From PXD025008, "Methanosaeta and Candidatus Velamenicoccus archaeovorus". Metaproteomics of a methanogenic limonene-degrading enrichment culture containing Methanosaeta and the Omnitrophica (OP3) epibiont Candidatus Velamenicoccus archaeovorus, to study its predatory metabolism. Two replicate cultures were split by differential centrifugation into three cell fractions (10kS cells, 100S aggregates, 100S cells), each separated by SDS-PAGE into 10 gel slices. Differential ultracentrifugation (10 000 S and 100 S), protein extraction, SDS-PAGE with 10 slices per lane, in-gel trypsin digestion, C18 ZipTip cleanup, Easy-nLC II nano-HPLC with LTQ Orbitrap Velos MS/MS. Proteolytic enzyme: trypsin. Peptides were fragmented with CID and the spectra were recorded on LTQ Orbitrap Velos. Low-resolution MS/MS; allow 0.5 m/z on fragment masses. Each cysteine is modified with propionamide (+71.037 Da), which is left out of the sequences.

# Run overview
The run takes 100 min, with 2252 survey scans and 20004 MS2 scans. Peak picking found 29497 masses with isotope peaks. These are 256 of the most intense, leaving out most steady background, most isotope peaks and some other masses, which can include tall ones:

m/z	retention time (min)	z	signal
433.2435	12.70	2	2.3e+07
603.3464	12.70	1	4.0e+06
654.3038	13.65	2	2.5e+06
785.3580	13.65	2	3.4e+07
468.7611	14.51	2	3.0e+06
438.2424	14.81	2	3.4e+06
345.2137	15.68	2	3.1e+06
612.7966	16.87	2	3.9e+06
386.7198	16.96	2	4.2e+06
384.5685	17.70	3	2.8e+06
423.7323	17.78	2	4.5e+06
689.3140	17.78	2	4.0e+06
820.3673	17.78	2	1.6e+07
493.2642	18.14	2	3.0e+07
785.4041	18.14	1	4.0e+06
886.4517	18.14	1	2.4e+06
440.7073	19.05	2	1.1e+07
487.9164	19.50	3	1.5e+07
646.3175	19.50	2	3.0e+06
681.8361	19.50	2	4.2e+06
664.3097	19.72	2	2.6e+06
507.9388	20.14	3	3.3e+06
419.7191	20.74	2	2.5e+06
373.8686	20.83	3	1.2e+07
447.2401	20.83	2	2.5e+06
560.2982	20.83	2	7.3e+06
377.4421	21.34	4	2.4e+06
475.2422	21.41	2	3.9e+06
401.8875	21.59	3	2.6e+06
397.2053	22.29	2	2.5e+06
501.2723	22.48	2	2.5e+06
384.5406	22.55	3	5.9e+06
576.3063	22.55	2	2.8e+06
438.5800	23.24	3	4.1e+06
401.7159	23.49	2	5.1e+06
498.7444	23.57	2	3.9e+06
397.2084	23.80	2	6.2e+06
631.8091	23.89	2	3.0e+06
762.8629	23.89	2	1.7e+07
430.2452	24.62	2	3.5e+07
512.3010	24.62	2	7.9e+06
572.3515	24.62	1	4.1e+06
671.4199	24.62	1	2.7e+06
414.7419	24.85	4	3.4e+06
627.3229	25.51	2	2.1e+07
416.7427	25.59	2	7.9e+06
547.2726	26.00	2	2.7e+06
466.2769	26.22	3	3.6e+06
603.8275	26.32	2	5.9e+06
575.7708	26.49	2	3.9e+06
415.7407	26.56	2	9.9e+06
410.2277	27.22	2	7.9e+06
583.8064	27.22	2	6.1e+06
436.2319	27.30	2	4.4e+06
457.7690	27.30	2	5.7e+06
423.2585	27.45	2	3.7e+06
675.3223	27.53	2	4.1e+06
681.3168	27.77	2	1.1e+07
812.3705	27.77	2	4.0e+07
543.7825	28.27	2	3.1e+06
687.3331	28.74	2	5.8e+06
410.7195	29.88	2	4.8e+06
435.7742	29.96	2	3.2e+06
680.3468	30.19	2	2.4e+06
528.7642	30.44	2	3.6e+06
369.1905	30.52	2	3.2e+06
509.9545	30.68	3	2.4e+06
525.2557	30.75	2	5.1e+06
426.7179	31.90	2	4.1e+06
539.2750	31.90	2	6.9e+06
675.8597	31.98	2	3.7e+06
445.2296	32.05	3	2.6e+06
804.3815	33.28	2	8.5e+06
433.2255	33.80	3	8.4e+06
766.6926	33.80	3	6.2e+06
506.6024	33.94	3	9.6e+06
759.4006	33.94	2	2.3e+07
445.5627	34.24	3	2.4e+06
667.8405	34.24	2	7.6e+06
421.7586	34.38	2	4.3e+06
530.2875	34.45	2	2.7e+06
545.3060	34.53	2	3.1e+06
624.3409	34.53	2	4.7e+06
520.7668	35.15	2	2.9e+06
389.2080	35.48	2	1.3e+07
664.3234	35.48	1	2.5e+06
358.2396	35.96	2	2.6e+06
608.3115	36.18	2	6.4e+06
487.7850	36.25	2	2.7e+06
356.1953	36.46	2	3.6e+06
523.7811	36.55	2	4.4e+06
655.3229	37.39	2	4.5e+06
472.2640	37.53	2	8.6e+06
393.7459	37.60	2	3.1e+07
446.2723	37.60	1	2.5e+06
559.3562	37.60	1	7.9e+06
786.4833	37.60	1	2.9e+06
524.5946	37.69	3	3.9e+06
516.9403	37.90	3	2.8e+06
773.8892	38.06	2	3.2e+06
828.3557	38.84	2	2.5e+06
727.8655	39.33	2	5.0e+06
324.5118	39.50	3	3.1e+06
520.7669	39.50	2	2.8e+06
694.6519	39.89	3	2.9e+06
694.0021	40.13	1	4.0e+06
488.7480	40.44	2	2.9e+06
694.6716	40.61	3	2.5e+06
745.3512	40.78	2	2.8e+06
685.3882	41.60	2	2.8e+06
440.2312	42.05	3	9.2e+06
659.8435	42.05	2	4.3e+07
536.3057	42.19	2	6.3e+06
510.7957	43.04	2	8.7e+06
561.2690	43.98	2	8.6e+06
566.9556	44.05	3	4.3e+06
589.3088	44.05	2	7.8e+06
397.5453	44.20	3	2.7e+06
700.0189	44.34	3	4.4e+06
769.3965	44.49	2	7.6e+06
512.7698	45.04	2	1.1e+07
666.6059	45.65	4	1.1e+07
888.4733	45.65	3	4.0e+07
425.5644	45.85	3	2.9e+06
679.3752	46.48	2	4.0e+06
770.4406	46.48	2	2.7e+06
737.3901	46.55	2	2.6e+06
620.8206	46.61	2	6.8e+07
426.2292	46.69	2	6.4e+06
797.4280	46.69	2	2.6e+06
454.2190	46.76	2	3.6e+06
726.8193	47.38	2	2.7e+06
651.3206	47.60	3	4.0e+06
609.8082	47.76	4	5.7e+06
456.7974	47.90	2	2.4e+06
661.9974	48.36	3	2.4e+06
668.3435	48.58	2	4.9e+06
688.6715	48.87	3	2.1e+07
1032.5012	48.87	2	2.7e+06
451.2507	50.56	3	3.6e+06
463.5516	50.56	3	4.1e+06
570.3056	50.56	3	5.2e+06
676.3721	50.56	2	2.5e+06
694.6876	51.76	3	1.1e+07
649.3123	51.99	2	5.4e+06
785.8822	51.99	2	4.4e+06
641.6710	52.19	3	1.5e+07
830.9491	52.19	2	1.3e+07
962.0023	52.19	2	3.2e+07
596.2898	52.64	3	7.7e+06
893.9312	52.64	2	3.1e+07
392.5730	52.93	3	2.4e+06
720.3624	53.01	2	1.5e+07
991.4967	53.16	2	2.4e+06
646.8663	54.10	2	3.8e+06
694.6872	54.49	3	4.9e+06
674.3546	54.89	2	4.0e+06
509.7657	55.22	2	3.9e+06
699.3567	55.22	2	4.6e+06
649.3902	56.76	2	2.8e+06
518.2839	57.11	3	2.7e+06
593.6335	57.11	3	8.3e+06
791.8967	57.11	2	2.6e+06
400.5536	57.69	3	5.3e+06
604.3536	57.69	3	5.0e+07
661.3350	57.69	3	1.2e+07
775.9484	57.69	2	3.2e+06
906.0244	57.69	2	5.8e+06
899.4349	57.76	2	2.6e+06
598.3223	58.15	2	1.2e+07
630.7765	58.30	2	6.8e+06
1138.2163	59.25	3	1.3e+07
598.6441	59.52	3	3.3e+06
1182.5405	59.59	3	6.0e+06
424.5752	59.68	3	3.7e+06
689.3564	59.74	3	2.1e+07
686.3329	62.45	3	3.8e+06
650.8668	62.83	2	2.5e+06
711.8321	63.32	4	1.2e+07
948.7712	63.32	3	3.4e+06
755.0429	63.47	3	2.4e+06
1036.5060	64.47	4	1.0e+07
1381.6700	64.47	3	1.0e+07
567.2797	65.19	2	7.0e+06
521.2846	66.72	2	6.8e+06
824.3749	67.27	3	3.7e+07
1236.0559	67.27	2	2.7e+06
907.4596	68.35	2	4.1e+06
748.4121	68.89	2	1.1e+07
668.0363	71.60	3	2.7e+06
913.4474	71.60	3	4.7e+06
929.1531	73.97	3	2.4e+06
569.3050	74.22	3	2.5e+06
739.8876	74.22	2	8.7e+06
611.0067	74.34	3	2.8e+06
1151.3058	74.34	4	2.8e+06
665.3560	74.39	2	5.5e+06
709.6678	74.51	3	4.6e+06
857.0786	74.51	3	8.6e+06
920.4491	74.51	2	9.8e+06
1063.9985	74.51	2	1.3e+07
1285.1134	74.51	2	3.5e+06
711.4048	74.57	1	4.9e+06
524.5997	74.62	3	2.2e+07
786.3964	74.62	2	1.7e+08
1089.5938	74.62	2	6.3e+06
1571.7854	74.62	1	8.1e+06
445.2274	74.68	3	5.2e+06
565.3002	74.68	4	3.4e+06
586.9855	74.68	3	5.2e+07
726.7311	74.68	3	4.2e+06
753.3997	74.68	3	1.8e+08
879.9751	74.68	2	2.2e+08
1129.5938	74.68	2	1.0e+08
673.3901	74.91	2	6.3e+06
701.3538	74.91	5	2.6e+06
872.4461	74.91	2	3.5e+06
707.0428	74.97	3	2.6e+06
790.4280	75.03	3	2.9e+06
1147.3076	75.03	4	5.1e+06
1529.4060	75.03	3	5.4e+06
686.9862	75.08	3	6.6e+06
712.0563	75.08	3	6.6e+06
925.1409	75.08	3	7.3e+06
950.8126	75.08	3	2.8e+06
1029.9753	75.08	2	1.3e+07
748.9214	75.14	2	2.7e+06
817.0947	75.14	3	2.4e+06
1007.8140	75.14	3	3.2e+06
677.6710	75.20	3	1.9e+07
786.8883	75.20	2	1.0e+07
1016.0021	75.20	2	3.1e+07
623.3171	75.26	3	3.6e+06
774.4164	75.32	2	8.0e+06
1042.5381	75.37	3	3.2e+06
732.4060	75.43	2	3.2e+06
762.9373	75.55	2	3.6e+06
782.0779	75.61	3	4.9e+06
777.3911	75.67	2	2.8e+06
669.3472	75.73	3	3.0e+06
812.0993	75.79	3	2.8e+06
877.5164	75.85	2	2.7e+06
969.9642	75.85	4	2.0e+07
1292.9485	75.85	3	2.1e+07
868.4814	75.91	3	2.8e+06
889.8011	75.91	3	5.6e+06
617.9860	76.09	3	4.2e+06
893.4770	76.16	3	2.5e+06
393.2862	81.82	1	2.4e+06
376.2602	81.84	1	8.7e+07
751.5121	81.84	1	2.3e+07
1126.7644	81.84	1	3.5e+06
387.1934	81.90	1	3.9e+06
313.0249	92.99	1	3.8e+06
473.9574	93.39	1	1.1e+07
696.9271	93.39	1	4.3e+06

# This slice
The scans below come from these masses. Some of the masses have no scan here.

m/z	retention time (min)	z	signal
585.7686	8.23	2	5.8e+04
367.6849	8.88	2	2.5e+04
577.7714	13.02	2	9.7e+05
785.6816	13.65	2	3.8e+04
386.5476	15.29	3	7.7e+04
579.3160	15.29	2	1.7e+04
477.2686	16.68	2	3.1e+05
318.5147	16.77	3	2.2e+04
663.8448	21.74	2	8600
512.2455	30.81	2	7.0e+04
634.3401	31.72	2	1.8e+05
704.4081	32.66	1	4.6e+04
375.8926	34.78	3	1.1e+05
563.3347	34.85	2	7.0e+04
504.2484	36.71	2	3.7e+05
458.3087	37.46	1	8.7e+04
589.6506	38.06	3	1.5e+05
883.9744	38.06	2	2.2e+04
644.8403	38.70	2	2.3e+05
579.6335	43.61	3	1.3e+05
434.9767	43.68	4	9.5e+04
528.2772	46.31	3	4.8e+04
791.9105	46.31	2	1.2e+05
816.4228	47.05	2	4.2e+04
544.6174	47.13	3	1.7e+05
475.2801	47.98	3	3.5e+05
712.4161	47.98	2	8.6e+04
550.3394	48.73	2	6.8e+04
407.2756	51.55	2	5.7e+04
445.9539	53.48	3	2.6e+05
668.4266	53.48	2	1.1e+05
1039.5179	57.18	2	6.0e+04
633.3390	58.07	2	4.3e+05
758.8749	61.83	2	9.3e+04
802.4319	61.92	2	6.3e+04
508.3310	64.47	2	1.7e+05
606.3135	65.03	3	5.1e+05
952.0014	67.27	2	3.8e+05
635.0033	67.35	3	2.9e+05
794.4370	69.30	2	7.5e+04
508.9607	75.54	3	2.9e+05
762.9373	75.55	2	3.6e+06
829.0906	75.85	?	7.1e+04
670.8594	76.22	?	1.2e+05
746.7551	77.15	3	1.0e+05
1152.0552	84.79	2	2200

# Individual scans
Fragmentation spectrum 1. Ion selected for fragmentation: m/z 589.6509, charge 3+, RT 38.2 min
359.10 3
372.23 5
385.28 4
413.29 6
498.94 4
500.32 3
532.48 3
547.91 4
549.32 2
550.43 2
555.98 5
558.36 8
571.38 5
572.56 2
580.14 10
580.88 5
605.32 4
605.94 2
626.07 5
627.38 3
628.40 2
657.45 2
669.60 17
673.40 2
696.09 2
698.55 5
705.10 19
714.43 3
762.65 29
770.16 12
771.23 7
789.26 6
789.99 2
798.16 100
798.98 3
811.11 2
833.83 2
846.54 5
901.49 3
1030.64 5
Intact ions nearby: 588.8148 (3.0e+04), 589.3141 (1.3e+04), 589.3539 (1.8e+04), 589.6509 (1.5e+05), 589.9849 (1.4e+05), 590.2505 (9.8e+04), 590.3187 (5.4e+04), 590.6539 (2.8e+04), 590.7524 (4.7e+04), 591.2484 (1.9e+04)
Ion assignments: y3 at 372.23, y5 at 558.36, y6 at 657.45, y10^2+ at 547.91, y11^2+ at 626.07, y12^2+ at 669.60, y13^2+ at 705.10, y14^2+ at 762.65, y15^2+ at 798.16, b4 at 359.10, b7 at 673.40, b8 at 770.16, b12^2+ at 605.32
Rank 1: TAADASRPLLNVADPQK
Probability correct: 99%
Close rivals: none close

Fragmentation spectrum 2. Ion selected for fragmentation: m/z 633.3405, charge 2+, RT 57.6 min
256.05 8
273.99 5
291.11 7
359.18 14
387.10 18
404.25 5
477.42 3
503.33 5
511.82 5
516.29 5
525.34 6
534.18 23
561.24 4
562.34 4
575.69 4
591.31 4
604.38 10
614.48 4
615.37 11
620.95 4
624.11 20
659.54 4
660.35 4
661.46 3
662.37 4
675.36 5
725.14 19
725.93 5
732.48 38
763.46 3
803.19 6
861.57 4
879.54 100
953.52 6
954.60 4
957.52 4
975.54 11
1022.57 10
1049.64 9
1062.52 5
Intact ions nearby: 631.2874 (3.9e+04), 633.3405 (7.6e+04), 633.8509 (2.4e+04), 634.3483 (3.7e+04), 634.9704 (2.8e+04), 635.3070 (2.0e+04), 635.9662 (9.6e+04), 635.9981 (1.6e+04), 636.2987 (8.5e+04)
Ion assignments: y3 at 291.11, y4 at 404.25, y5 at 503.33, y6 at 604.38, y7 at 675.36, y8 at 732.48, y9 at 879.54, y11 at 1049.64, y11^2+ at 525.34, b4 at 387.10, b5 at 534.18, b6 at 591.31, b7 at 662.37, b8 at 763.46, b10 at 975.54, b11 at 1062.52, y9-18 at 861.57, b3-18 at 256.05, b5-18 at 516.29, b10-18 at 957.52, a4 at 359.18, parent-18^2+ at 624.11
Rank 1: DTGIFGATVLSGK
Probability correct: 99%
Close rivals: none close

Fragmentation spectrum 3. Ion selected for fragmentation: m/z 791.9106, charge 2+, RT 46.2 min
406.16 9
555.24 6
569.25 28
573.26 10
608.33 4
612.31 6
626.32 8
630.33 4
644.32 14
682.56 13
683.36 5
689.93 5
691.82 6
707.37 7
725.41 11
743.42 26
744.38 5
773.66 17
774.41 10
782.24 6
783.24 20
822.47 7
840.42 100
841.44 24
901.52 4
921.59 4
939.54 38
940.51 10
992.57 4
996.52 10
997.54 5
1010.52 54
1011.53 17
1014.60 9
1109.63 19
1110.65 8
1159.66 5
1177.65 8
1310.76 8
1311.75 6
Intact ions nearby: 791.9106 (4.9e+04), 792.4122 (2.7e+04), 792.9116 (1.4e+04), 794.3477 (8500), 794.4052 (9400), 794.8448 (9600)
Ion assignments: y3 at 406.16, y4 at 569.25, y7 at 840.42, y8 at 939.54, y9 at 1010.52, y10 at 1109.63, y13^2+ at 691.82, b6 at 573.26, b7 at 644.32, b8 at 743.42, b10 at 901.52, b11 at 1014.60, b12 at 1177.65, y7-18 at 822.47, y8-18 at 921.59, y9-18 at 992.57, b6-18 at 555.24, b7-18 at 626.32, b8-18 at 725.41, b11-18 at 996.52, b12-18 at 1159.66, b8 isotope at 744.38, y7 isotope at 841.44, y8 isotope at 940.51, y9 isotope at 1011.53, y10 isotope at 1110.65
Rank 1: LSSGEVAVGTLYMQK
Probability correct: 99%
Close rivals: none close

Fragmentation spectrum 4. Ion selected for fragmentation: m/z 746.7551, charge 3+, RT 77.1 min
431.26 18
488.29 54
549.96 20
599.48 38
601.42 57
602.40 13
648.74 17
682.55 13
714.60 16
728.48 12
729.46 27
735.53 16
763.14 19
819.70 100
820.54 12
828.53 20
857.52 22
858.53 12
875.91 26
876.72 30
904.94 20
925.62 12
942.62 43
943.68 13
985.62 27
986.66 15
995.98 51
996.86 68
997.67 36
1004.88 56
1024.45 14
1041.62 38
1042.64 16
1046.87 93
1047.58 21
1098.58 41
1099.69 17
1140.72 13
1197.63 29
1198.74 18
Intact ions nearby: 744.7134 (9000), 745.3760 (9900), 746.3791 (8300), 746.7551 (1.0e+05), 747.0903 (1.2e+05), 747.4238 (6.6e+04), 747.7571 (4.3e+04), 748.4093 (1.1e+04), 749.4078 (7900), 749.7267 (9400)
Ion assignments: y4 at 431.26, y5 at 488.29, y6 at 601.42, y7 at 714.60, y8 at 828.53, y9 at 942.62, y10 at 1041.62, y11 at 1140.72, y19^2+ at 1004.88, b8 at 857.52, b9 at 985.62, b10 at 1098.58, b10^2+ at 549.96, b11 at 1197.63, b11^2+ at 599.48, b12^2+ at 648.74, b14^2+ at 763.14, b15^2+ at 819.70, b16^2+ at 875.91, b17^2+ at 904.94, b19^2+ at 996.86, b20^2+ at 1046.87, y9-17 at 925.62, y6 isotope at 602.40, b8 isotope at 858.53, y9 isotope at 943.68, b9 isotope at 986.66, y10 isotope at 1042.64, b10 isotope at 1099.69, b11 isotope at 1198.74
Rank 1: VMADVDLLQIVVNNLIGNAVK
Probability correct: 99%
Close rivals: none close

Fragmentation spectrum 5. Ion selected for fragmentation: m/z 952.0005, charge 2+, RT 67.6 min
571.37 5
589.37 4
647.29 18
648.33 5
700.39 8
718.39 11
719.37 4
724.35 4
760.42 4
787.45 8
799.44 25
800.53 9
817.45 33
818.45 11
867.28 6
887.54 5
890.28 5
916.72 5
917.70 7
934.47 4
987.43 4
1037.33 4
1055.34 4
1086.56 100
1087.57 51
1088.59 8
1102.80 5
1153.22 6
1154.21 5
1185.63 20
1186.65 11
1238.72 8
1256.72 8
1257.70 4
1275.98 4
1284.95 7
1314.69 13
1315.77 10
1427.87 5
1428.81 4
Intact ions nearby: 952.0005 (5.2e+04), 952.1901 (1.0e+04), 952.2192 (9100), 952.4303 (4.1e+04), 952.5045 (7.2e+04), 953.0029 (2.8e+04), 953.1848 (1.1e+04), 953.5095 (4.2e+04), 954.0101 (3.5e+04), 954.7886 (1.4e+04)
Ion assignments: y5 at 647.29, y6 at 760.42, y9 at 1086.56, y10 at 1185.63, y11 at 1314.69, y12 at 1427.87, b6 at 589.37, b7 at 718.39, b8 at 817.45, b12 at 1256.72, b6-18 at 571.37, b7-18 at 700.39, b8-18 at 799.44, b12-18 at 1238.72, y5 isotope at 648.33, b7 isotope at 719.37, b8-18 isotope at 800.53, b8 isotope at 818.45, y9 isotope at 1087.57, y10 isotope at 1186.65, b12 isotope at 1257.70, y11 isotope at 1315.77, y12 isotope at 1428.81
Rank 1: VATGFLEVPQTIGQEWK
Probability correct: 99%
Close rivals: none close

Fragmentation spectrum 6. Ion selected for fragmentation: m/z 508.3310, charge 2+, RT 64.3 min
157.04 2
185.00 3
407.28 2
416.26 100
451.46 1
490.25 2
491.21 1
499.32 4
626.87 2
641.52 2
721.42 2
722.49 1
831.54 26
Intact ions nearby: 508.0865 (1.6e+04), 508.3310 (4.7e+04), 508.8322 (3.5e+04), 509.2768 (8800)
Ion assignments: y3 at 407.28, y7 at 831.54, y7^2+ at 416.26, b2 at 185.00, parent-18^2+ at 499.32
Rank 1: AIPTLIIFK
Probability correct: 90%
Close rivals: none close

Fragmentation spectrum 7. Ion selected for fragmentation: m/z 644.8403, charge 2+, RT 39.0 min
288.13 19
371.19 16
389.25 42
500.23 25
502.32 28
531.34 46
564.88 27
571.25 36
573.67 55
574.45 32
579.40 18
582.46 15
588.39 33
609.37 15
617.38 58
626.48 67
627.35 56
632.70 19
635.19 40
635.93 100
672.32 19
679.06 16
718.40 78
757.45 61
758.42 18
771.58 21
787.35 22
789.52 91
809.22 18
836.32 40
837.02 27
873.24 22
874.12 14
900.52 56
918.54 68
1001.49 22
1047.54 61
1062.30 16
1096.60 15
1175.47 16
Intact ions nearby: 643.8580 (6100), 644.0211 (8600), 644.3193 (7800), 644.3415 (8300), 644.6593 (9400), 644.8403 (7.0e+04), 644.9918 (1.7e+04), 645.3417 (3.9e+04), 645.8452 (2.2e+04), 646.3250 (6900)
Ion assignments: y2 at 288.13, y3 at 389.25, y4 at 502.32, y5 at 617.38, y6 at 718.40, y7 at 789.52, y8 at 918.54, y9 at 1047.54, y10^2+ at 573.67, y11^2+ at 609.37, b4 at 371.19, b5 at 500.23, b6 at 571.25, b7 at 672.32, b8 at 787.35, b9 at 900.52, b10 at 1001.49, y10-18^2+ at 564.88, b11-18 at 1096.60, parent-18^2+ at 635.93
Rank 1: AAVEEATDLTIR
Probability correct: 99%
Close rivals: none close

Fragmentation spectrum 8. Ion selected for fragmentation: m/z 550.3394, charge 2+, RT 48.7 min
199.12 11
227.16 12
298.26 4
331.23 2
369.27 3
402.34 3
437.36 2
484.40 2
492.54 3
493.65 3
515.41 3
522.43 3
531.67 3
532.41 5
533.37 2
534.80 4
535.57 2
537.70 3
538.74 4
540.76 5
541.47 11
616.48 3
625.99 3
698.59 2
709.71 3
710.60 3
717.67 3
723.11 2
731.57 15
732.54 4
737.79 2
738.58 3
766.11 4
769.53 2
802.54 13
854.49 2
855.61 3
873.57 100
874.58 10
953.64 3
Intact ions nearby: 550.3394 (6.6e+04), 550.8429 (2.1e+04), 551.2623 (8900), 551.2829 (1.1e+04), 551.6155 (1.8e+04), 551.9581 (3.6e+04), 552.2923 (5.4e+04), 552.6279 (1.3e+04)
Ion assignments: y3 at 331.23, y4 at 402.34, y5 at 515.41, y6 at 616.48, y7 at 731.57, y8 at 802.54, y9 at 873.57, b2 at 227.16, b3 at 298.26, b4 at 369.27, b5 at 484.40, b7 at 698.59, b8 at 769.53, b10 at 953.64, y9-18 at 855.61, a2 at 199.12, parent-18^2+ at 541.47, y7 isotope at 732.54, y9 isotope at 874.58
Rank 1: LIAADTLAAIK
Probability correct: 99%
Close rivals: none close

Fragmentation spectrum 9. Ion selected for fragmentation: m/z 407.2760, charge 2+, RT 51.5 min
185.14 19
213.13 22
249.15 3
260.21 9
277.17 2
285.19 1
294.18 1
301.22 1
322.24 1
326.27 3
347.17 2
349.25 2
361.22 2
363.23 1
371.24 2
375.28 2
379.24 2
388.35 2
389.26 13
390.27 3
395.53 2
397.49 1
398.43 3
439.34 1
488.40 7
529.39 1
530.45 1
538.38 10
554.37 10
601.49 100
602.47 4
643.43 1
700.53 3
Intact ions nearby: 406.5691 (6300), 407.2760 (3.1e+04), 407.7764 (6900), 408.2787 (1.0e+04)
Ion assignments: y2 at 260.21, y4 at 488.40, y5 at 601.49, y6 at 700.53, b2 at 213.13, b3 at 326.27, b5 at 554.37, a2 at 185.14, parent-18^2+ at 398.43, y5 isotope at 602.47
Rank 1: LVLLDIK
Probability correct: 99%
Close rivals: none close

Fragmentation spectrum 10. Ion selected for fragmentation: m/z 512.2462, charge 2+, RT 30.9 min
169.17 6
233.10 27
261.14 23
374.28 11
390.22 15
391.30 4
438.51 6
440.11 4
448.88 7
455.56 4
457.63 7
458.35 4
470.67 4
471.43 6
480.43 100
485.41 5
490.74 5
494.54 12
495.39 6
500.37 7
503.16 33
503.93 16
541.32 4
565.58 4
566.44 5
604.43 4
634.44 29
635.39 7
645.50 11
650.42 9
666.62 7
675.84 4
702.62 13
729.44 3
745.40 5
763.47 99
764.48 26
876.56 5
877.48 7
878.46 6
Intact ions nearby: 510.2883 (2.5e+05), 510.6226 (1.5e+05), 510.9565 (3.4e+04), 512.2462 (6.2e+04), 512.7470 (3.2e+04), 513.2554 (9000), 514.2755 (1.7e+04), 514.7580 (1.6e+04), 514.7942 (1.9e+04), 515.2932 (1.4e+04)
Ion assignments: y3 at 374.28, y5 at 634.44, y6 at 763.47, y7 at 876.56, b3 at 390.22, b5 at 650.42, b7 at 877.48, y4-18 at 485.41, a2 at 233.10, y2 or b2 at 261.14, parent-18^2+ at 503.16, b3 isotope at 391.30, y5 isotope at 635.39, y6 isotope at 764.48
Rank 1: M(ox)IEMELNK
Probability correct: 99%
Close rivals: none close

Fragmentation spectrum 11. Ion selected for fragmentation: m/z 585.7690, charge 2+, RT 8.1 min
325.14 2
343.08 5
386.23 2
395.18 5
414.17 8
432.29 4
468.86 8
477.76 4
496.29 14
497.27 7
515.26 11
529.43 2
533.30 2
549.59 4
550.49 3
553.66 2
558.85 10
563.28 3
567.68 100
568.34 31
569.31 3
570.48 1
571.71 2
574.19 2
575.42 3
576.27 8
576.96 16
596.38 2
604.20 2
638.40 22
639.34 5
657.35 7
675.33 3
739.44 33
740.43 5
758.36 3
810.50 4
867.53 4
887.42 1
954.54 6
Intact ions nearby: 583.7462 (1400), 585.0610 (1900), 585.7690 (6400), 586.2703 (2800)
Ion assignments: y3 at 395.18, y4 at 496.29, y6 at 638.40, y7 at 739.44, y8 at 810.50, y9 at 867.53, y10 at 954.54, y10^2+ at 477.76, b5 at 432.29, b6 at 533.30, b8 at 675.33, b5-18 at 414.17, b6-18 at 515.26, b8-18 at 657.35, b9-18 at 758.36, parent-18^2+ at 576.96, y6 isotope at 639.34, y7 isotope at 740.43
Rank 1: ESSGATAATM(ox)TK
Probability correct: 99%
Close rivals: none close

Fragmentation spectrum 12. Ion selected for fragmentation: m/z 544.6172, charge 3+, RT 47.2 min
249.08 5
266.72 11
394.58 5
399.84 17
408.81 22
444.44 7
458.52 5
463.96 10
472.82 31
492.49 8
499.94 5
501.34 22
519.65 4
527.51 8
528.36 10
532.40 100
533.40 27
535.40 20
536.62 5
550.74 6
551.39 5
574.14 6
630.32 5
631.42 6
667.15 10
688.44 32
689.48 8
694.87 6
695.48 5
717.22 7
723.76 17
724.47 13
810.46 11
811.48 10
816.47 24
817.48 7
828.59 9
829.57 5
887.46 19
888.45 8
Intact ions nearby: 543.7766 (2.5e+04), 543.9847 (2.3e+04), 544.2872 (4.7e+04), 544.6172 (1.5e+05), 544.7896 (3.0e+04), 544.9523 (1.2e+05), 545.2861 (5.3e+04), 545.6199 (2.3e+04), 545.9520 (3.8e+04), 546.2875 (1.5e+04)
Ion assignments: y4 at 532.40, y4^2+ at 266.72, y5 at 631.42, y6 at 688.44, y8^2+ at 458.52, y12^2+ at 694.87, b5 at 630.32, b6 at 717.22, b8^2+ at 472.82, b10^2+ at 550.74, b9-18^2+ at 492.49, b7-18^2+ or y7-18^2+ at 399.84, y7^2+ or b7^2+ at 408.81, b8-18^2+ or y12^3+ at 463.96, b4 or b9^2+ at 501.34, y7 or b7 at 816.47, y4 isotope at 533.40, y6 isotope at 689.48
Rank 1: DQKEESVQGVPFLR
Probability correct: 99%
Close rivals: none close

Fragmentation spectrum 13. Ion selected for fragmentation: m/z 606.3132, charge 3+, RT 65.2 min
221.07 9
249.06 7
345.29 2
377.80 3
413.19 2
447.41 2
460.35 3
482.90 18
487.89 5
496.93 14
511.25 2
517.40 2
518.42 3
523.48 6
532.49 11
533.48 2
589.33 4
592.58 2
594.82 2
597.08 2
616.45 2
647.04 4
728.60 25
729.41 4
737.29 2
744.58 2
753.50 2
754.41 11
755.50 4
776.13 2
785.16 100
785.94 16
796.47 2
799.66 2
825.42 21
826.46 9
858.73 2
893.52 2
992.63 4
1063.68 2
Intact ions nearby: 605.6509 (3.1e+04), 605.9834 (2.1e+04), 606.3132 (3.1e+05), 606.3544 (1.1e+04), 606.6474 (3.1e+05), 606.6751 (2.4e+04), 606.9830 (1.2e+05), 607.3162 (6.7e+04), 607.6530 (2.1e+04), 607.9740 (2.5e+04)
Ion assignments: y4 at 460.35, y6 at 754.41, y6^2+ at 377.80, y7 at 825.42, y7^2+ at 413.19, y11^2+ at 647.04, y12^2+ at 728.60, y13^2+ at 785.16, b2 at 249.06, b6 at 796.47, b7 at 893.52, b7^2+ at 447.41, b8 at 992.63, b8^2+ at 496.93, b9 at 1063.68, b9^2+ at 532.49, y5-18 at 589.33, b8-18^2+ at 487.89, a2 at 221.07, y6 isotope at 755.50, y7 isotope at 826.46
Rank 1: TFLYRDPVAFFDTPK
Probability correct: 99%
Close rivals: none close

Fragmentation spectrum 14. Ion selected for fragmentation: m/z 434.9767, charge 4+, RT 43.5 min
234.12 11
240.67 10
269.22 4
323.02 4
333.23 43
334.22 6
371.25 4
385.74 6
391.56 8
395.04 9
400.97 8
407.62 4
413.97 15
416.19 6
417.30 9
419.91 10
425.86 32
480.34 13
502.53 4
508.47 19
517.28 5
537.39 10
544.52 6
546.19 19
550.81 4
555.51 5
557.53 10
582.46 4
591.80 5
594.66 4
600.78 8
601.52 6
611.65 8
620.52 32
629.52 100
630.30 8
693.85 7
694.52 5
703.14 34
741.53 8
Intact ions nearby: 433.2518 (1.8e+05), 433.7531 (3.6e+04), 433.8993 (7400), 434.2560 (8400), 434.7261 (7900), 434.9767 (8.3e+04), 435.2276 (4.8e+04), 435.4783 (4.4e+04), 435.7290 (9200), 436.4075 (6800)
Ion assignments: y2 at 234.12, y3 at 333.23, y4 at 480.34, y4^2+ at 240.67, y5 at 537.39, y5^2+ at 269.22, y10^2+ at 555.51, y13^3+ at 508.47, b6 at 741.53, b9^2+ at 557.53, b10^2+ at 600.78, b11^2+ at 629.52, b12^2+ at 703.14, y8-18^2+ at 425.86, y11^3+ or b11^3+ at 419.91
Rank 1: TLHEFIKDESGFVSK
Probability correct: 99%
Close rivals: none close

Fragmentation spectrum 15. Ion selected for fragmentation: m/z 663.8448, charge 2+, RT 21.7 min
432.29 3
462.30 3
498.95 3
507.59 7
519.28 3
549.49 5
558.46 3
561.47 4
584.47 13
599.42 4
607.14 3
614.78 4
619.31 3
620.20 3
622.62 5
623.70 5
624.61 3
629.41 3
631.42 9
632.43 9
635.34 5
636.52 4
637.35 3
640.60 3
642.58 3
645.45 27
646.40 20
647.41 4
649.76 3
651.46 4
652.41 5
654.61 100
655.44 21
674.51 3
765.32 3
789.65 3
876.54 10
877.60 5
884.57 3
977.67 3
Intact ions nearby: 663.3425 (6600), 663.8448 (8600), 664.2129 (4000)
Ion assignments: y4 at 462.30, y5 at 561.47, y6 at 674.51, y7 at 789.65, y8 at 876.54, y11^2+ at 584.47, b7 at 652.41, b10 at 977.67, b5-18 at 432.29, b6-18 at 519.28, parent-18^2+ at 654.61, y8 isotope at 877.60
Rank 1: GTGPHSDIVISSR as its M+1 isotope
Probability correct: 99%
Close rivals: none close

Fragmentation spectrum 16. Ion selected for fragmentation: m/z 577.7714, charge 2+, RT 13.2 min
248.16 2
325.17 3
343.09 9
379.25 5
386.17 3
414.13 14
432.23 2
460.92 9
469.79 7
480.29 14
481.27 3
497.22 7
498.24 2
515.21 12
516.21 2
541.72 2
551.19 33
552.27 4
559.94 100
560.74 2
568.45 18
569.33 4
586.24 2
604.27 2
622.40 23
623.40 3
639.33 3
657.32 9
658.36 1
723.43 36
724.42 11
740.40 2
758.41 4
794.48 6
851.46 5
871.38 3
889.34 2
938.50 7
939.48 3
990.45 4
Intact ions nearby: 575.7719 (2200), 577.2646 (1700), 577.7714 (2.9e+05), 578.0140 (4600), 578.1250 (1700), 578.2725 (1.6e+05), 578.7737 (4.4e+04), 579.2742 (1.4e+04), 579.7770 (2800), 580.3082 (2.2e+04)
Against scan 11, this peptide measures about 16.00 Da lighter. The peaks in common include scan 11's b5. Moved by the same mass: that scan's y3 to 379.25, y4 to 480.29, y6 to 622.40, y7 to 723.43, y8 to 794.48.
Ion assignments: y2 at 248.16, y3 at 379.25, y4 at 480.29, y5 at 551.19, y6 at 622.40, y7 at 723.43, y8 at 794.48, y9 at 851.46, y10 at 938.50, y10^2+ at 469.79, b5 at 432.23, y10-18^2+ at 460.92, b4-18 at 343.09, b5-18 at 414.13, b6-18 at 515.21, b7-18 at 586.24, b8-18 at 657.32, b9-18 at 758.41, b10-18 at 889.34, b11-18 at 990.45, y4 isotope at 481.27, b6-18 isotope at 516.21, y5 isotope at 552.27, y6 isotope at 623.40, y7 isotope at 724.42, y10 isotope at 939.48
Rank 1: ESSGATAATMTK
Probability correct: 99%
Close rivals: none close

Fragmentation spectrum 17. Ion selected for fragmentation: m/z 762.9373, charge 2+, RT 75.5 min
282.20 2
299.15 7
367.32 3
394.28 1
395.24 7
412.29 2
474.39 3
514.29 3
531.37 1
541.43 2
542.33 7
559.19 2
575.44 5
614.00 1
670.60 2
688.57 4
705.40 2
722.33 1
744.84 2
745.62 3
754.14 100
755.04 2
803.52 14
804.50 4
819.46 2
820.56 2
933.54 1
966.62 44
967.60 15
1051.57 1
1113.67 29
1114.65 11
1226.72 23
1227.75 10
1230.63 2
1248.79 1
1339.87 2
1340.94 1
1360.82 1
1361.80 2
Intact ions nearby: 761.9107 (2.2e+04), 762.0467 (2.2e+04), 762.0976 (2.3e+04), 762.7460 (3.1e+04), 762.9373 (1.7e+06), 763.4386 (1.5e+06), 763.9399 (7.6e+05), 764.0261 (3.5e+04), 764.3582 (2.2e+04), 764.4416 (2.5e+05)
Ion assignments: y4 at 474.39, y5 at 575.44, y6 at 688.57, y7 at 803.52, y8 at 966.62, y9 at 1113.67, y10 at 1226.72, b3 at 299.15, b4 at 412.29, b9 at 1051.57, b3-17 at 282.20, b4-18 at 394.28, b4-17 at 395.24, b5-17 at 542.33, b6-17 at 705.40, b7-18 at 819.46, b8-17 at 933.54, b12-18 at 1360.82, b12-17 at 1361.80, parent-18^2+ at 754.14, y7 isotope at 804.50, y8 isotope at 967.60, y9 isotope at 1114.65, y10 isotope at 1227.75
Rank 1: QGILFYDITTLLK
Probability correct: 99%
Close rivals: none close

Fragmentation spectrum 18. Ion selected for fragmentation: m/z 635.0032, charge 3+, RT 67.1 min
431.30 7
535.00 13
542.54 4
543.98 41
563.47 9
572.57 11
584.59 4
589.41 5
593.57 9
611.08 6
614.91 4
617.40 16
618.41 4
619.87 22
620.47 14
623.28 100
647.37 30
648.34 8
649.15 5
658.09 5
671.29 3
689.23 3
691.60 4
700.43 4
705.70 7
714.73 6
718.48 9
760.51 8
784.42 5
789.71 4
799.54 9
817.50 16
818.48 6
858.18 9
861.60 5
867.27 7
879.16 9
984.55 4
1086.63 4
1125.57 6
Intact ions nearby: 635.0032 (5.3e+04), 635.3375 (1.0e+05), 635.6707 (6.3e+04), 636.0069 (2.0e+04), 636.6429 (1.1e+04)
Same neutral mass as scan 5, at another charge. The peaks in common include that scan's b6, b7, b8, y5, y6 and y9.
Ion assignments: y5 at 647.37, y6 at 760.51, y7 at 861.60, y7^2+ at 431.30, y9 at 1086.63, y9^2+ at 543.98, y10^2+ at 593.57, y12^2+ at 714.73, y15^2+ at 867.27, b6 at 589.41, b7 at 718.48, b8 at 817.50, b11^2+ at 572.57, b16^2+ at 879.16, y9-18^2+ at 535.00, y15-18^2+ at 858.18, b7-18 at 700.43, b8-18 at 799.54, b11-18^2+ at 563.47, b12-18^2+ at 619.87, y5 isotope at 648.34, b8 isotope at 818.48
Rank 1: VATGFLEVPQTIGQEWK
Probability correct: 99%
Close rivals: none close

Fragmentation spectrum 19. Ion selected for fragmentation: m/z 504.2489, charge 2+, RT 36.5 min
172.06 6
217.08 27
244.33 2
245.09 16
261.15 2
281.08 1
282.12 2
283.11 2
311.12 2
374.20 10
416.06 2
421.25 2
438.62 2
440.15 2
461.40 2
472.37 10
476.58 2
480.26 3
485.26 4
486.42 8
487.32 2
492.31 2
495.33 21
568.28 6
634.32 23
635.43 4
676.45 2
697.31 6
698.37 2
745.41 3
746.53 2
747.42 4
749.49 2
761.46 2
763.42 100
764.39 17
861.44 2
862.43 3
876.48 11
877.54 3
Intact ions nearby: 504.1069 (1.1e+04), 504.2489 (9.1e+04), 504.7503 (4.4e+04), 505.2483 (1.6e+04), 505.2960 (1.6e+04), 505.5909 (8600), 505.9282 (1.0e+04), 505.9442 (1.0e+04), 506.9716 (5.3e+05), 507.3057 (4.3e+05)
Compared with scan 10, the neutral mass is about 15.99 Da lighter. Shared peaks include scan 10's y6 and y7. Moved by the same mass: scan 10's b7 to 861.44.
Ion assignments: y2 at 261.15, y6 at 763.42, y7 at 876.48, b2 at 245.09, b6 at 747.42, b7 at 861.44, y4-18 at 485.26, y6-18 at 745.41, a2 at 217.08, b3 or y3 at 374.20, y5 or b5 at 634.32, parent-18^2+ at 495.33, y6-18 isotope at 746.53, y6 isotope at 764.39, y7 isotope at 877.54
Rank 1: MIEMELNK
Probability correct: 99%
Close rivals: none close

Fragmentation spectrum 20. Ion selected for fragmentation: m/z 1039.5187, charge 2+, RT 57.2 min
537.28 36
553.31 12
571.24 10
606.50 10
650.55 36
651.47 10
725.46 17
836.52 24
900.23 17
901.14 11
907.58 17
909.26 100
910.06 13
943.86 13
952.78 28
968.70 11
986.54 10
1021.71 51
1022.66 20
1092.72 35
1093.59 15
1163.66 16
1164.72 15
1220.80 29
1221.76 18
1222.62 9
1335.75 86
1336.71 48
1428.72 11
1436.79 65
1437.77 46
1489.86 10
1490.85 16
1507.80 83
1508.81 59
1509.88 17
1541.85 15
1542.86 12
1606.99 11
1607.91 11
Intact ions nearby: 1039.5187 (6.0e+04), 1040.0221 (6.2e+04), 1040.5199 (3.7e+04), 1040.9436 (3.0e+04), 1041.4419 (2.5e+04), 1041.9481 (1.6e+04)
Ion assignments: -
Rank 1: no reliable match

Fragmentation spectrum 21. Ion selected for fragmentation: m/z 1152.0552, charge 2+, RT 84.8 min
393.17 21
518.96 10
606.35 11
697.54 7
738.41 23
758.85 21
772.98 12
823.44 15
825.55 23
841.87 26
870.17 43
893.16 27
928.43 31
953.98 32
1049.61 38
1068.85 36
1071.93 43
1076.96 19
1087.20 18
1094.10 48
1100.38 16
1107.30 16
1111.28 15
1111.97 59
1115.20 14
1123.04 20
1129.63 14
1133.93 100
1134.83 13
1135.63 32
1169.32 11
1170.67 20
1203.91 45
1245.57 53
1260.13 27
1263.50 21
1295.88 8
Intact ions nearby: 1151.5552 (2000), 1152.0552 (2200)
Ion assignments: -
Rank 1: unknown

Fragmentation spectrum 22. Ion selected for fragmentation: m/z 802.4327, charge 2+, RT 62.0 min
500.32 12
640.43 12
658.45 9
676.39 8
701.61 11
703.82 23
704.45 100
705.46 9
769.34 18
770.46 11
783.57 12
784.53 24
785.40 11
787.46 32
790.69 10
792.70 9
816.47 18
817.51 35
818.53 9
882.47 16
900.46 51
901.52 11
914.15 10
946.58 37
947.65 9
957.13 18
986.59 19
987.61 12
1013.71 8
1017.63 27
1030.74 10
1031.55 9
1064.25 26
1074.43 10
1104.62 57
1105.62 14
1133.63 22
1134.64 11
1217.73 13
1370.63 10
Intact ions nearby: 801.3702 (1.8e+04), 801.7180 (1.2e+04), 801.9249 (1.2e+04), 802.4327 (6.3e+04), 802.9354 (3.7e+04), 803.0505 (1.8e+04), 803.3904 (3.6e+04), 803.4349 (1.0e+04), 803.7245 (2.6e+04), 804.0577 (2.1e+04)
Ion assignments: y6 at 704.45, y7 at 817.51, y8 at 946.58, y9 at 1017.63, y10 at 1104.62, y11 at 1217.73, b5 at 500.32, b7 at 658.45, b8 at 787.46, b9 at 900.46, b13 at 1370.63, b7-18 at 640.43, b8-18 at 769.34, b9-18 at 882.47, y6 isotope at 705.46, b8-18 isotope at 770.46, y7 isotope at 818.53, b9 isotope at 901.52, y8 isotope at 947.65, y10 isotope at 1105.62
Rank 1: SGLEISAEIPLM(ox)ISK
Probability correct: 99%
Close rivals: none close

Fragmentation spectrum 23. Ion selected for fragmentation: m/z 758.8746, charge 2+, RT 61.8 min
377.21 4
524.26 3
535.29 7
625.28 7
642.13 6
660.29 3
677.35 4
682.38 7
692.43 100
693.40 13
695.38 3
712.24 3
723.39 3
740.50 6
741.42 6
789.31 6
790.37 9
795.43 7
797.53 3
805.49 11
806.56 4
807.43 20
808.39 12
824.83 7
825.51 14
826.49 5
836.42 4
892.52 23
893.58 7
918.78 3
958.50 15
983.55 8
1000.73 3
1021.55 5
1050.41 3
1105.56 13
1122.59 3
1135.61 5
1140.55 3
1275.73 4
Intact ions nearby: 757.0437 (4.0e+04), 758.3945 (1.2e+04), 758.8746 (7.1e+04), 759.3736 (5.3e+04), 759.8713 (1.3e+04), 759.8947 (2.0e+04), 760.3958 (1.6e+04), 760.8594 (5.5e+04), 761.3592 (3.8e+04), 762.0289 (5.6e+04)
Ion assignments: y3 at 377.21, y4 at 524.26, y6 at 692.43, y7 at 805.49, y8 at 892.52, y9 at 1021.55, y10 at 1135.61, b5 at 625.28, b6 at 712.24, b7 at 825.51, b10 at 1140.55, b6-17 at 695.38, b7-18 at 807.43, b10-18 at 1122.59, y6 isotope at 693.40, y7 isotope at 806.56, b7 isotope at 826.49, y8 isotope at 893.58
Rank 1: FSFNESIPAFTTR
Probability correct: 99%
Close rivals: none close

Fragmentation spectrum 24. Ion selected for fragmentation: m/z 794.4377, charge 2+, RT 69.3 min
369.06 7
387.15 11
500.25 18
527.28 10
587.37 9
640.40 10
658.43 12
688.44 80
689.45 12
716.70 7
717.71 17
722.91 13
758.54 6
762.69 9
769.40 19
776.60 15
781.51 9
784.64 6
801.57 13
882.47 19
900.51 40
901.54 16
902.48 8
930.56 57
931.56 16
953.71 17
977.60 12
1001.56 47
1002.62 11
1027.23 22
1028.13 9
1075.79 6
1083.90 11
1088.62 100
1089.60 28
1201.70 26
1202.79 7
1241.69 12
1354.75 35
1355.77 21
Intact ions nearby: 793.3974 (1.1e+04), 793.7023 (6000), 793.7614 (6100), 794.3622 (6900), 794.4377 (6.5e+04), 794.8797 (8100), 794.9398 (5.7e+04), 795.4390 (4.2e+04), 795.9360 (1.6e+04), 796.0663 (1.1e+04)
Against scan 22, the neutral mass is about 15.99 Da lighter. Recurring here: scan 22's b5, b7 and b9. Moved by the same mass: that scan's b13 to 1354.75, y6 to 688.44, y7 to 801.57, y8 to 930.56, y9 to 1001.56.
Ion assignments: y6 at 688.44, y7 at 801.57, y8 at 930.56, y9 at 1001.56, y10 at 1088.62, y11 at 1201.70, b4 at 387.15, b5 at 500.25, b6 at 587.37, b7 at 658.43, b9 at 900.51, b12 at 1241.69, b13 at 1354.75, y7-17 at 784.64, b4-18 at 369.06, b7-18 at 640.40, b8-18 at 769.40, b9-18 at 882.47, y6 isotope at 689.45, b9 isotope at 901.54, y8 isotope at 931.56, y9 isotope at 1002.62, y10 isotope at 1089.60, y11 isotope at 1202.79, b13 isotope at 1355.77
Rank 1: SGLEISAEIPLMISK
Probability correct: 99%
Close rivals: none close

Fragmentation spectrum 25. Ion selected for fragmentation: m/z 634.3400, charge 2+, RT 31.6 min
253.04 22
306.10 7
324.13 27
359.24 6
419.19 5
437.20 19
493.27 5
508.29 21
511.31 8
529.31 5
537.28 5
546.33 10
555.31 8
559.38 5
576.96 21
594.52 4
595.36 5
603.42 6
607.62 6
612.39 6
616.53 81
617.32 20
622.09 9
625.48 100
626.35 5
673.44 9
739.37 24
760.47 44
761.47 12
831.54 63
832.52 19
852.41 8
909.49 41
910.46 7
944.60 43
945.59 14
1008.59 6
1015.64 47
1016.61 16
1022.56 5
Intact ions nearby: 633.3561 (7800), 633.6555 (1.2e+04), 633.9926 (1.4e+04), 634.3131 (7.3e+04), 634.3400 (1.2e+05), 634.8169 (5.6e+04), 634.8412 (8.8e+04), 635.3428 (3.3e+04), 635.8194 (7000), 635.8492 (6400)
Ion assignments: y3 at 359.24, y5 at 559.38, y6 at 673.44, y7 at 760.47, y8 at 831.54, y9 at 944.60, y10 at 1015.64, y11^2+ at 576.96, b2 at 253.04, b3 at 324.13, b4 at 437.20, b5 at 508.29, b6 at 595.36, b9 at 909.49, b10 at 1022.56, b3-18 at 306.10, b4-18 at 419.19, parent-18^2+ at 625.48, y7 isotope at 761.47, y8 isotope at 832.52, b9 isotope at 910.46, y9 isotope at 945.59, y10 isotope at 1016.61
Rank 1: DHALASNSLLAR
Probability correct: 99%
Close rivals: none close

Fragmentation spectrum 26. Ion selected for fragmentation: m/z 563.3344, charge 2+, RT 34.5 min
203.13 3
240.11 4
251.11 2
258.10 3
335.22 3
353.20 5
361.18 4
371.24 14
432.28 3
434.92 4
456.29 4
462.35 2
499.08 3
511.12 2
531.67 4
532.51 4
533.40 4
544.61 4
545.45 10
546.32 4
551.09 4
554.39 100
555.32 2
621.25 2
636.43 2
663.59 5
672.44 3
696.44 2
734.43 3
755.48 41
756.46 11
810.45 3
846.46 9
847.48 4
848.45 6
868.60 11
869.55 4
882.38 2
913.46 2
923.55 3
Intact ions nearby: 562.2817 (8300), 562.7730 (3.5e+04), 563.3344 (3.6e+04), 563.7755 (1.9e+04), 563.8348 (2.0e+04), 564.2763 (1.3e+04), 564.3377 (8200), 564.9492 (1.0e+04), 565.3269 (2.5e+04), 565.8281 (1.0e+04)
Ion assignments: y3 at 361.18, y4 at 432.28, y5 at 545.45, y7 at 755.48, y8 at 868.60, y8^2+ at 434.92, b2 at 258.10, b3 at 371.24, b2-18 at 240.11, b3-18 at 353.20, a9 at 923.55, parent-18^2+ at 554.39, y5 isotope at 546.32, y7 isotope at 756.46, y8 isotope at 869.55
Rank 1: EKLPLLAGER
Probability correct: 85%
Close rivals: none close

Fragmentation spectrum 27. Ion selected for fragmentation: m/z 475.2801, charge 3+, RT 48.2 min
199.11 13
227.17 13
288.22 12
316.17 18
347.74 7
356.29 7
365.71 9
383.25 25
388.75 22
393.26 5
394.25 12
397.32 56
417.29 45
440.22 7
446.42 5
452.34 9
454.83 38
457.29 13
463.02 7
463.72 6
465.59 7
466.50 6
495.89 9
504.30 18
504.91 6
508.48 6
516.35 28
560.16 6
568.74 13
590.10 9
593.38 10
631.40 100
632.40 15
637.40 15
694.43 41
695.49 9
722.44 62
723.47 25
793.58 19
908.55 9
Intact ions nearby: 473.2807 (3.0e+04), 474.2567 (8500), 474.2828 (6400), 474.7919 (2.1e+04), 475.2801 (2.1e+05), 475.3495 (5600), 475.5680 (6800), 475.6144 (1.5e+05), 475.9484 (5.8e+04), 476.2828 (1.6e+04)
Ion assignments: y2 at 288.22, y3 at 417.29, y4 at 516.35, y5 at 631.40, y5^2+ at 316.17, y6^2+ at 365.71, y7^2+ at 394.25, b3 at 356.29, b6 at 637.40, b7 at 694.43, b7^2+ at 347.74, b8 at 793.58, b8^2+ at 397.32, b9 at 908.55, b9^2+ at 454.83, b10^2+ at 504.30, b11^2+ at 568.74, b4-17 at 452.34, y5 isotope at 632.40, b7 isotope at 695.49
Rank 1: KLNLPAGVDVEIR
Probability correct: 99%
Close rivals: none close

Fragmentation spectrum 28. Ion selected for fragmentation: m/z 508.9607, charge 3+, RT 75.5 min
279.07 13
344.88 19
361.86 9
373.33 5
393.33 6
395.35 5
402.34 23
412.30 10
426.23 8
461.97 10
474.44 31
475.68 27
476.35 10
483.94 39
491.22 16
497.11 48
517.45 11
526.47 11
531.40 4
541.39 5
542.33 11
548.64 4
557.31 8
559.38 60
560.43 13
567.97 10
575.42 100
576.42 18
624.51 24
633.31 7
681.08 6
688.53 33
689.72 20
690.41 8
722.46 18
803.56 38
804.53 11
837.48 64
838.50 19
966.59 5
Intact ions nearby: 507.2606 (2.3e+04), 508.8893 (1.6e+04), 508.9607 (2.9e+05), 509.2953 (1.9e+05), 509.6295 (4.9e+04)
Same neutral mass as scan 17, at another charge and at about the same time. Recurring here: scan 17's b4, y4, y5, y6, y7 and y8.
Ion assignments: y3 at 373.33, y4 at 474.44, y5 at 575.42, y6 at 688.53, y6^2+ at 344.88, y7 at 803.56, y7^2+ at 402.34, y8 at 966.59, y8^2+ at 483.94, y9^2+ at 557.31, b4 at 412.30, b5 at 559.38, b6 at 722.46, b6^2+ at 361.86, b7 at 837.48, b9^2+ at 526.47, b11^2+ at 633.31, y7-18^2+ at 393.33, b4-17 at 395.35, b5-18 at 541.39, b5-17 at 542.33, b9-18^2+ at 517.45, b10-18^2+ at 567.97, b11-18^2+ at 624.51, b12-18^2+ at 681.08, a5 at 531.40, b5 isotope at 560.43, y5 isotope at 576.42, y7 isotope at 804.53, b7 isotope at 838.50
Rank 1: QGILFYDITTLLK
Probability correct: 99%
Close rivals: none close

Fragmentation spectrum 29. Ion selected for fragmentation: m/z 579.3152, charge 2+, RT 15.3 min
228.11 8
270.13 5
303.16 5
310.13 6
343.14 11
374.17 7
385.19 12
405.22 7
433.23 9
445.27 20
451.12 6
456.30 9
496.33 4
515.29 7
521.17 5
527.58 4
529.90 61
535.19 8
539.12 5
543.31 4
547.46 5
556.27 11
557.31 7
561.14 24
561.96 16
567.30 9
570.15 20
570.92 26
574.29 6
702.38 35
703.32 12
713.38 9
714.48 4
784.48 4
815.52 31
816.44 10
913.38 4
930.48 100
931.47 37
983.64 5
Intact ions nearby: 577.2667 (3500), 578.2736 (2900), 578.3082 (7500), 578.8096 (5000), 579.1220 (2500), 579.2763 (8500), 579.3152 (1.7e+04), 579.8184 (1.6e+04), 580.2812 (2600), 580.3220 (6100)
Ion assignments: y2 at 303.16, y3 at 374.17, y4 at 445.27, y5 at 574.29, y6 at 702.38, y7 at 815.52, y8 at 930.48, y9^2+ at 529.90, b2 at 228.11, b3 at 343.14, b4 at 456.30, b6 at 713.38, b7 at 784.48, b9 at 983.64, y5-18 at 556.27, y8-17 at 913.38, b5-17 at 567.30, parent-18^2+ at 570.15, y6 isotope at 703.32, b6 isotope at 714.48, y7 isotope at 816.44, y8 isotope at 931.47
Rank 1: VKDLQEAAQR
Probability correct: 99%
Close rivals: none close

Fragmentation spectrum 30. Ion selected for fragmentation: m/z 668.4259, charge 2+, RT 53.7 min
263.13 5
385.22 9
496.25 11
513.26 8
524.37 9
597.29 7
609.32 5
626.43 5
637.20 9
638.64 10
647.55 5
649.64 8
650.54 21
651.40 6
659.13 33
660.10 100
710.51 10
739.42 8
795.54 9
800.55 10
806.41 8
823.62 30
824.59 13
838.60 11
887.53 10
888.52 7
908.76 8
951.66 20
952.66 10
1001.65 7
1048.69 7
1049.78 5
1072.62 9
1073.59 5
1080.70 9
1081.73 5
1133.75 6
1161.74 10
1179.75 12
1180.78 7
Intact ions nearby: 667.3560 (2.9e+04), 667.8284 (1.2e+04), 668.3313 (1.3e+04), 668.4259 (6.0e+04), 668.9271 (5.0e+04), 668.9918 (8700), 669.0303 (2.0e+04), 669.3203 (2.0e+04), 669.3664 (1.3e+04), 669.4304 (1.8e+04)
Ion assignments: y4 at 513.26, y5 at 626.43, y6 at 739.42, y7 at 838.60, y8 at 951.66, y9 at 1080.70, y10 at 1179.75, b3 at 385.22, b5 at 597.29, b6 at 710.51, b7 at 823.62, b9 at 1048.69, b10 at 1161.74, y4-17 at 496.25, y5-17 at 609.32, b7-17 at 806.41, a7 at 795.54, a10 at 1133.75, parent-18^2+ at 659.13, b7 isotope at 824.59, y8 isotope at 952.66, b9 isotope at 1049.78, y9 isotope at 1081.73, y10 isotope at 1180.78
Rank 1: RVEIVILPQLR
Probability correct: 99%
Close rivals: none close

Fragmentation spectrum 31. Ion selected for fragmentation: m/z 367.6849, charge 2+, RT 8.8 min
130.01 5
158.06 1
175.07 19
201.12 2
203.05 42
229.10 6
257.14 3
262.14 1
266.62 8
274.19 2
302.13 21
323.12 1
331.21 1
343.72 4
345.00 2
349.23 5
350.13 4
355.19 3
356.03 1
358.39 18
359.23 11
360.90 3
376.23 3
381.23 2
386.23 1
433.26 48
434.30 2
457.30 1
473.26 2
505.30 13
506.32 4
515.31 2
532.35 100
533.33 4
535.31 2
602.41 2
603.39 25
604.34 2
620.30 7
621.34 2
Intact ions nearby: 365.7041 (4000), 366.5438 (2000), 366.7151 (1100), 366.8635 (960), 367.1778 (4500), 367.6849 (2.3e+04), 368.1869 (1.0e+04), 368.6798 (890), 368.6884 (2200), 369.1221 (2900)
Ion assignments: y3 at 376.23, y4 at 433.26, y5 at 532.35, y5^2+ at 266.62, y6 at 603.39, b2 at 203.05, b3 at 302.13, b5 at 473.26, y1 or a2 at 175.07, y4 isotope at 434.30, y5 isotope at 533.33, y6 isotope at 604.34
Rank 1: MAVGNSR
Probability correct: 99%
Close rivals: none close

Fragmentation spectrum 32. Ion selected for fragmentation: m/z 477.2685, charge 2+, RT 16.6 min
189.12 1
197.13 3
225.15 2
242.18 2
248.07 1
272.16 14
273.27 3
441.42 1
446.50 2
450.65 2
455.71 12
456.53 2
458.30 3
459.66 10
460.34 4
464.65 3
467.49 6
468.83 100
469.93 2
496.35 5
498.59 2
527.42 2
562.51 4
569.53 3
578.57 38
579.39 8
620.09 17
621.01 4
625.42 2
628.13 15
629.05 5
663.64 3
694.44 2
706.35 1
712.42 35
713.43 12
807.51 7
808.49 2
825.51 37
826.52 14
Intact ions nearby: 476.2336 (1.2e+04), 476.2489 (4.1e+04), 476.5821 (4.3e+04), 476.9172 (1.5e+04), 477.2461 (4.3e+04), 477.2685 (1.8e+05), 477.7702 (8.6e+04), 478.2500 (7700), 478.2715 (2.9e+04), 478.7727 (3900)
Ion assignments: y4 at 496.35, y5 at 625.42, y6 at 712.42, y7 at 825.51, b2 at 242.18, b4 at 458.30, y6-18 at 694.44, y6 isotope at 713.43, y7 isotope at 826.52
Rank 1: KLSEFTTK
Probability correct: 99%
Close rivals: none close

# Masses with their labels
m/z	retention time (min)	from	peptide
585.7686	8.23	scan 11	ESSGATAATM(ox)TK
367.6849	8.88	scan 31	MAVGNSR
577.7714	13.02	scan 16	ESSGATAATMTK
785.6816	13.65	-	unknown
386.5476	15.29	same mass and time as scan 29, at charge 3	VKDLQEAAQR
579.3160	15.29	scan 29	VKDLQEAAQR
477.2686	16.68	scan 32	KLSEFTTK
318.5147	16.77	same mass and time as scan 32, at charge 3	KLSEFTTK
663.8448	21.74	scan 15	GTGPHSDIVISSR as its M+1 isotope
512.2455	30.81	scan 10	M(ox)IEMELNK
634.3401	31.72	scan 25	DHALASNSLLAR
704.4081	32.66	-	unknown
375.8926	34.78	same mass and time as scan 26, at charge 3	EKLPLLAGER
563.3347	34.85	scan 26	EKLPLLAGER
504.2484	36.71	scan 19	MIEMELNK
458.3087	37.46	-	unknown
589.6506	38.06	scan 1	TAADASRPLLNVADPQK
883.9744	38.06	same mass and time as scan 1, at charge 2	TAADASRPLLNVADPQK
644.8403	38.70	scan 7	AAVEEATDLTIR
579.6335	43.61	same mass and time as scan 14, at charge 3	TLHEFIKDESGFVSK
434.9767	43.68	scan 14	TLHEFIKDESGFVSK
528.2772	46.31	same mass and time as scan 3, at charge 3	LSSGEVAVGTLYMQK
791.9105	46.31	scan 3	LSSGEVAVGTLYMQK
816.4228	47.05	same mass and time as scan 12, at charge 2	DQKEESVQGVPFLR
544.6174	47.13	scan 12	DQKEESVQGVPFLR
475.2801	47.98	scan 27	KLNLPAGVDVEIR
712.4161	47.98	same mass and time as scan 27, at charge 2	KLNLPAGVDVEIR
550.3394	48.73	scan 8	LIAADTLAAIK
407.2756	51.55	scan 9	LVLLDIK
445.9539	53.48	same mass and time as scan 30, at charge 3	RVEIVILPQLR
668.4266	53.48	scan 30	RVEIVILPQLR
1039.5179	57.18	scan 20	unknown
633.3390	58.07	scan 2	DTGIFGATVLSGK
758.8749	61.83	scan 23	FSFNESIPAFTTR
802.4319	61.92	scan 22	SGLEISAEIPLM(ox)ISK
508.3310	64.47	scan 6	AIPTLIIFK
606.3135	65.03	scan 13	TFLYRDPVAFFDTPK
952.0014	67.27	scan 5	VATGFLEVPQTIGQEWK
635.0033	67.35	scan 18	VATGFLEVPQTIGQEWK
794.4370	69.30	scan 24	SGLEISAEIPLMISK
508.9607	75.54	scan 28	QGILFYDITTLLK
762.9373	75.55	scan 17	QGILFYDITTLLK
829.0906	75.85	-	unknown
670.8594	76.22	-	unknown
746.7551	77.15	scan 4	VMADVDLLQIVVNNLIGNAVK
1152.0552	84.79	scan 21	unknown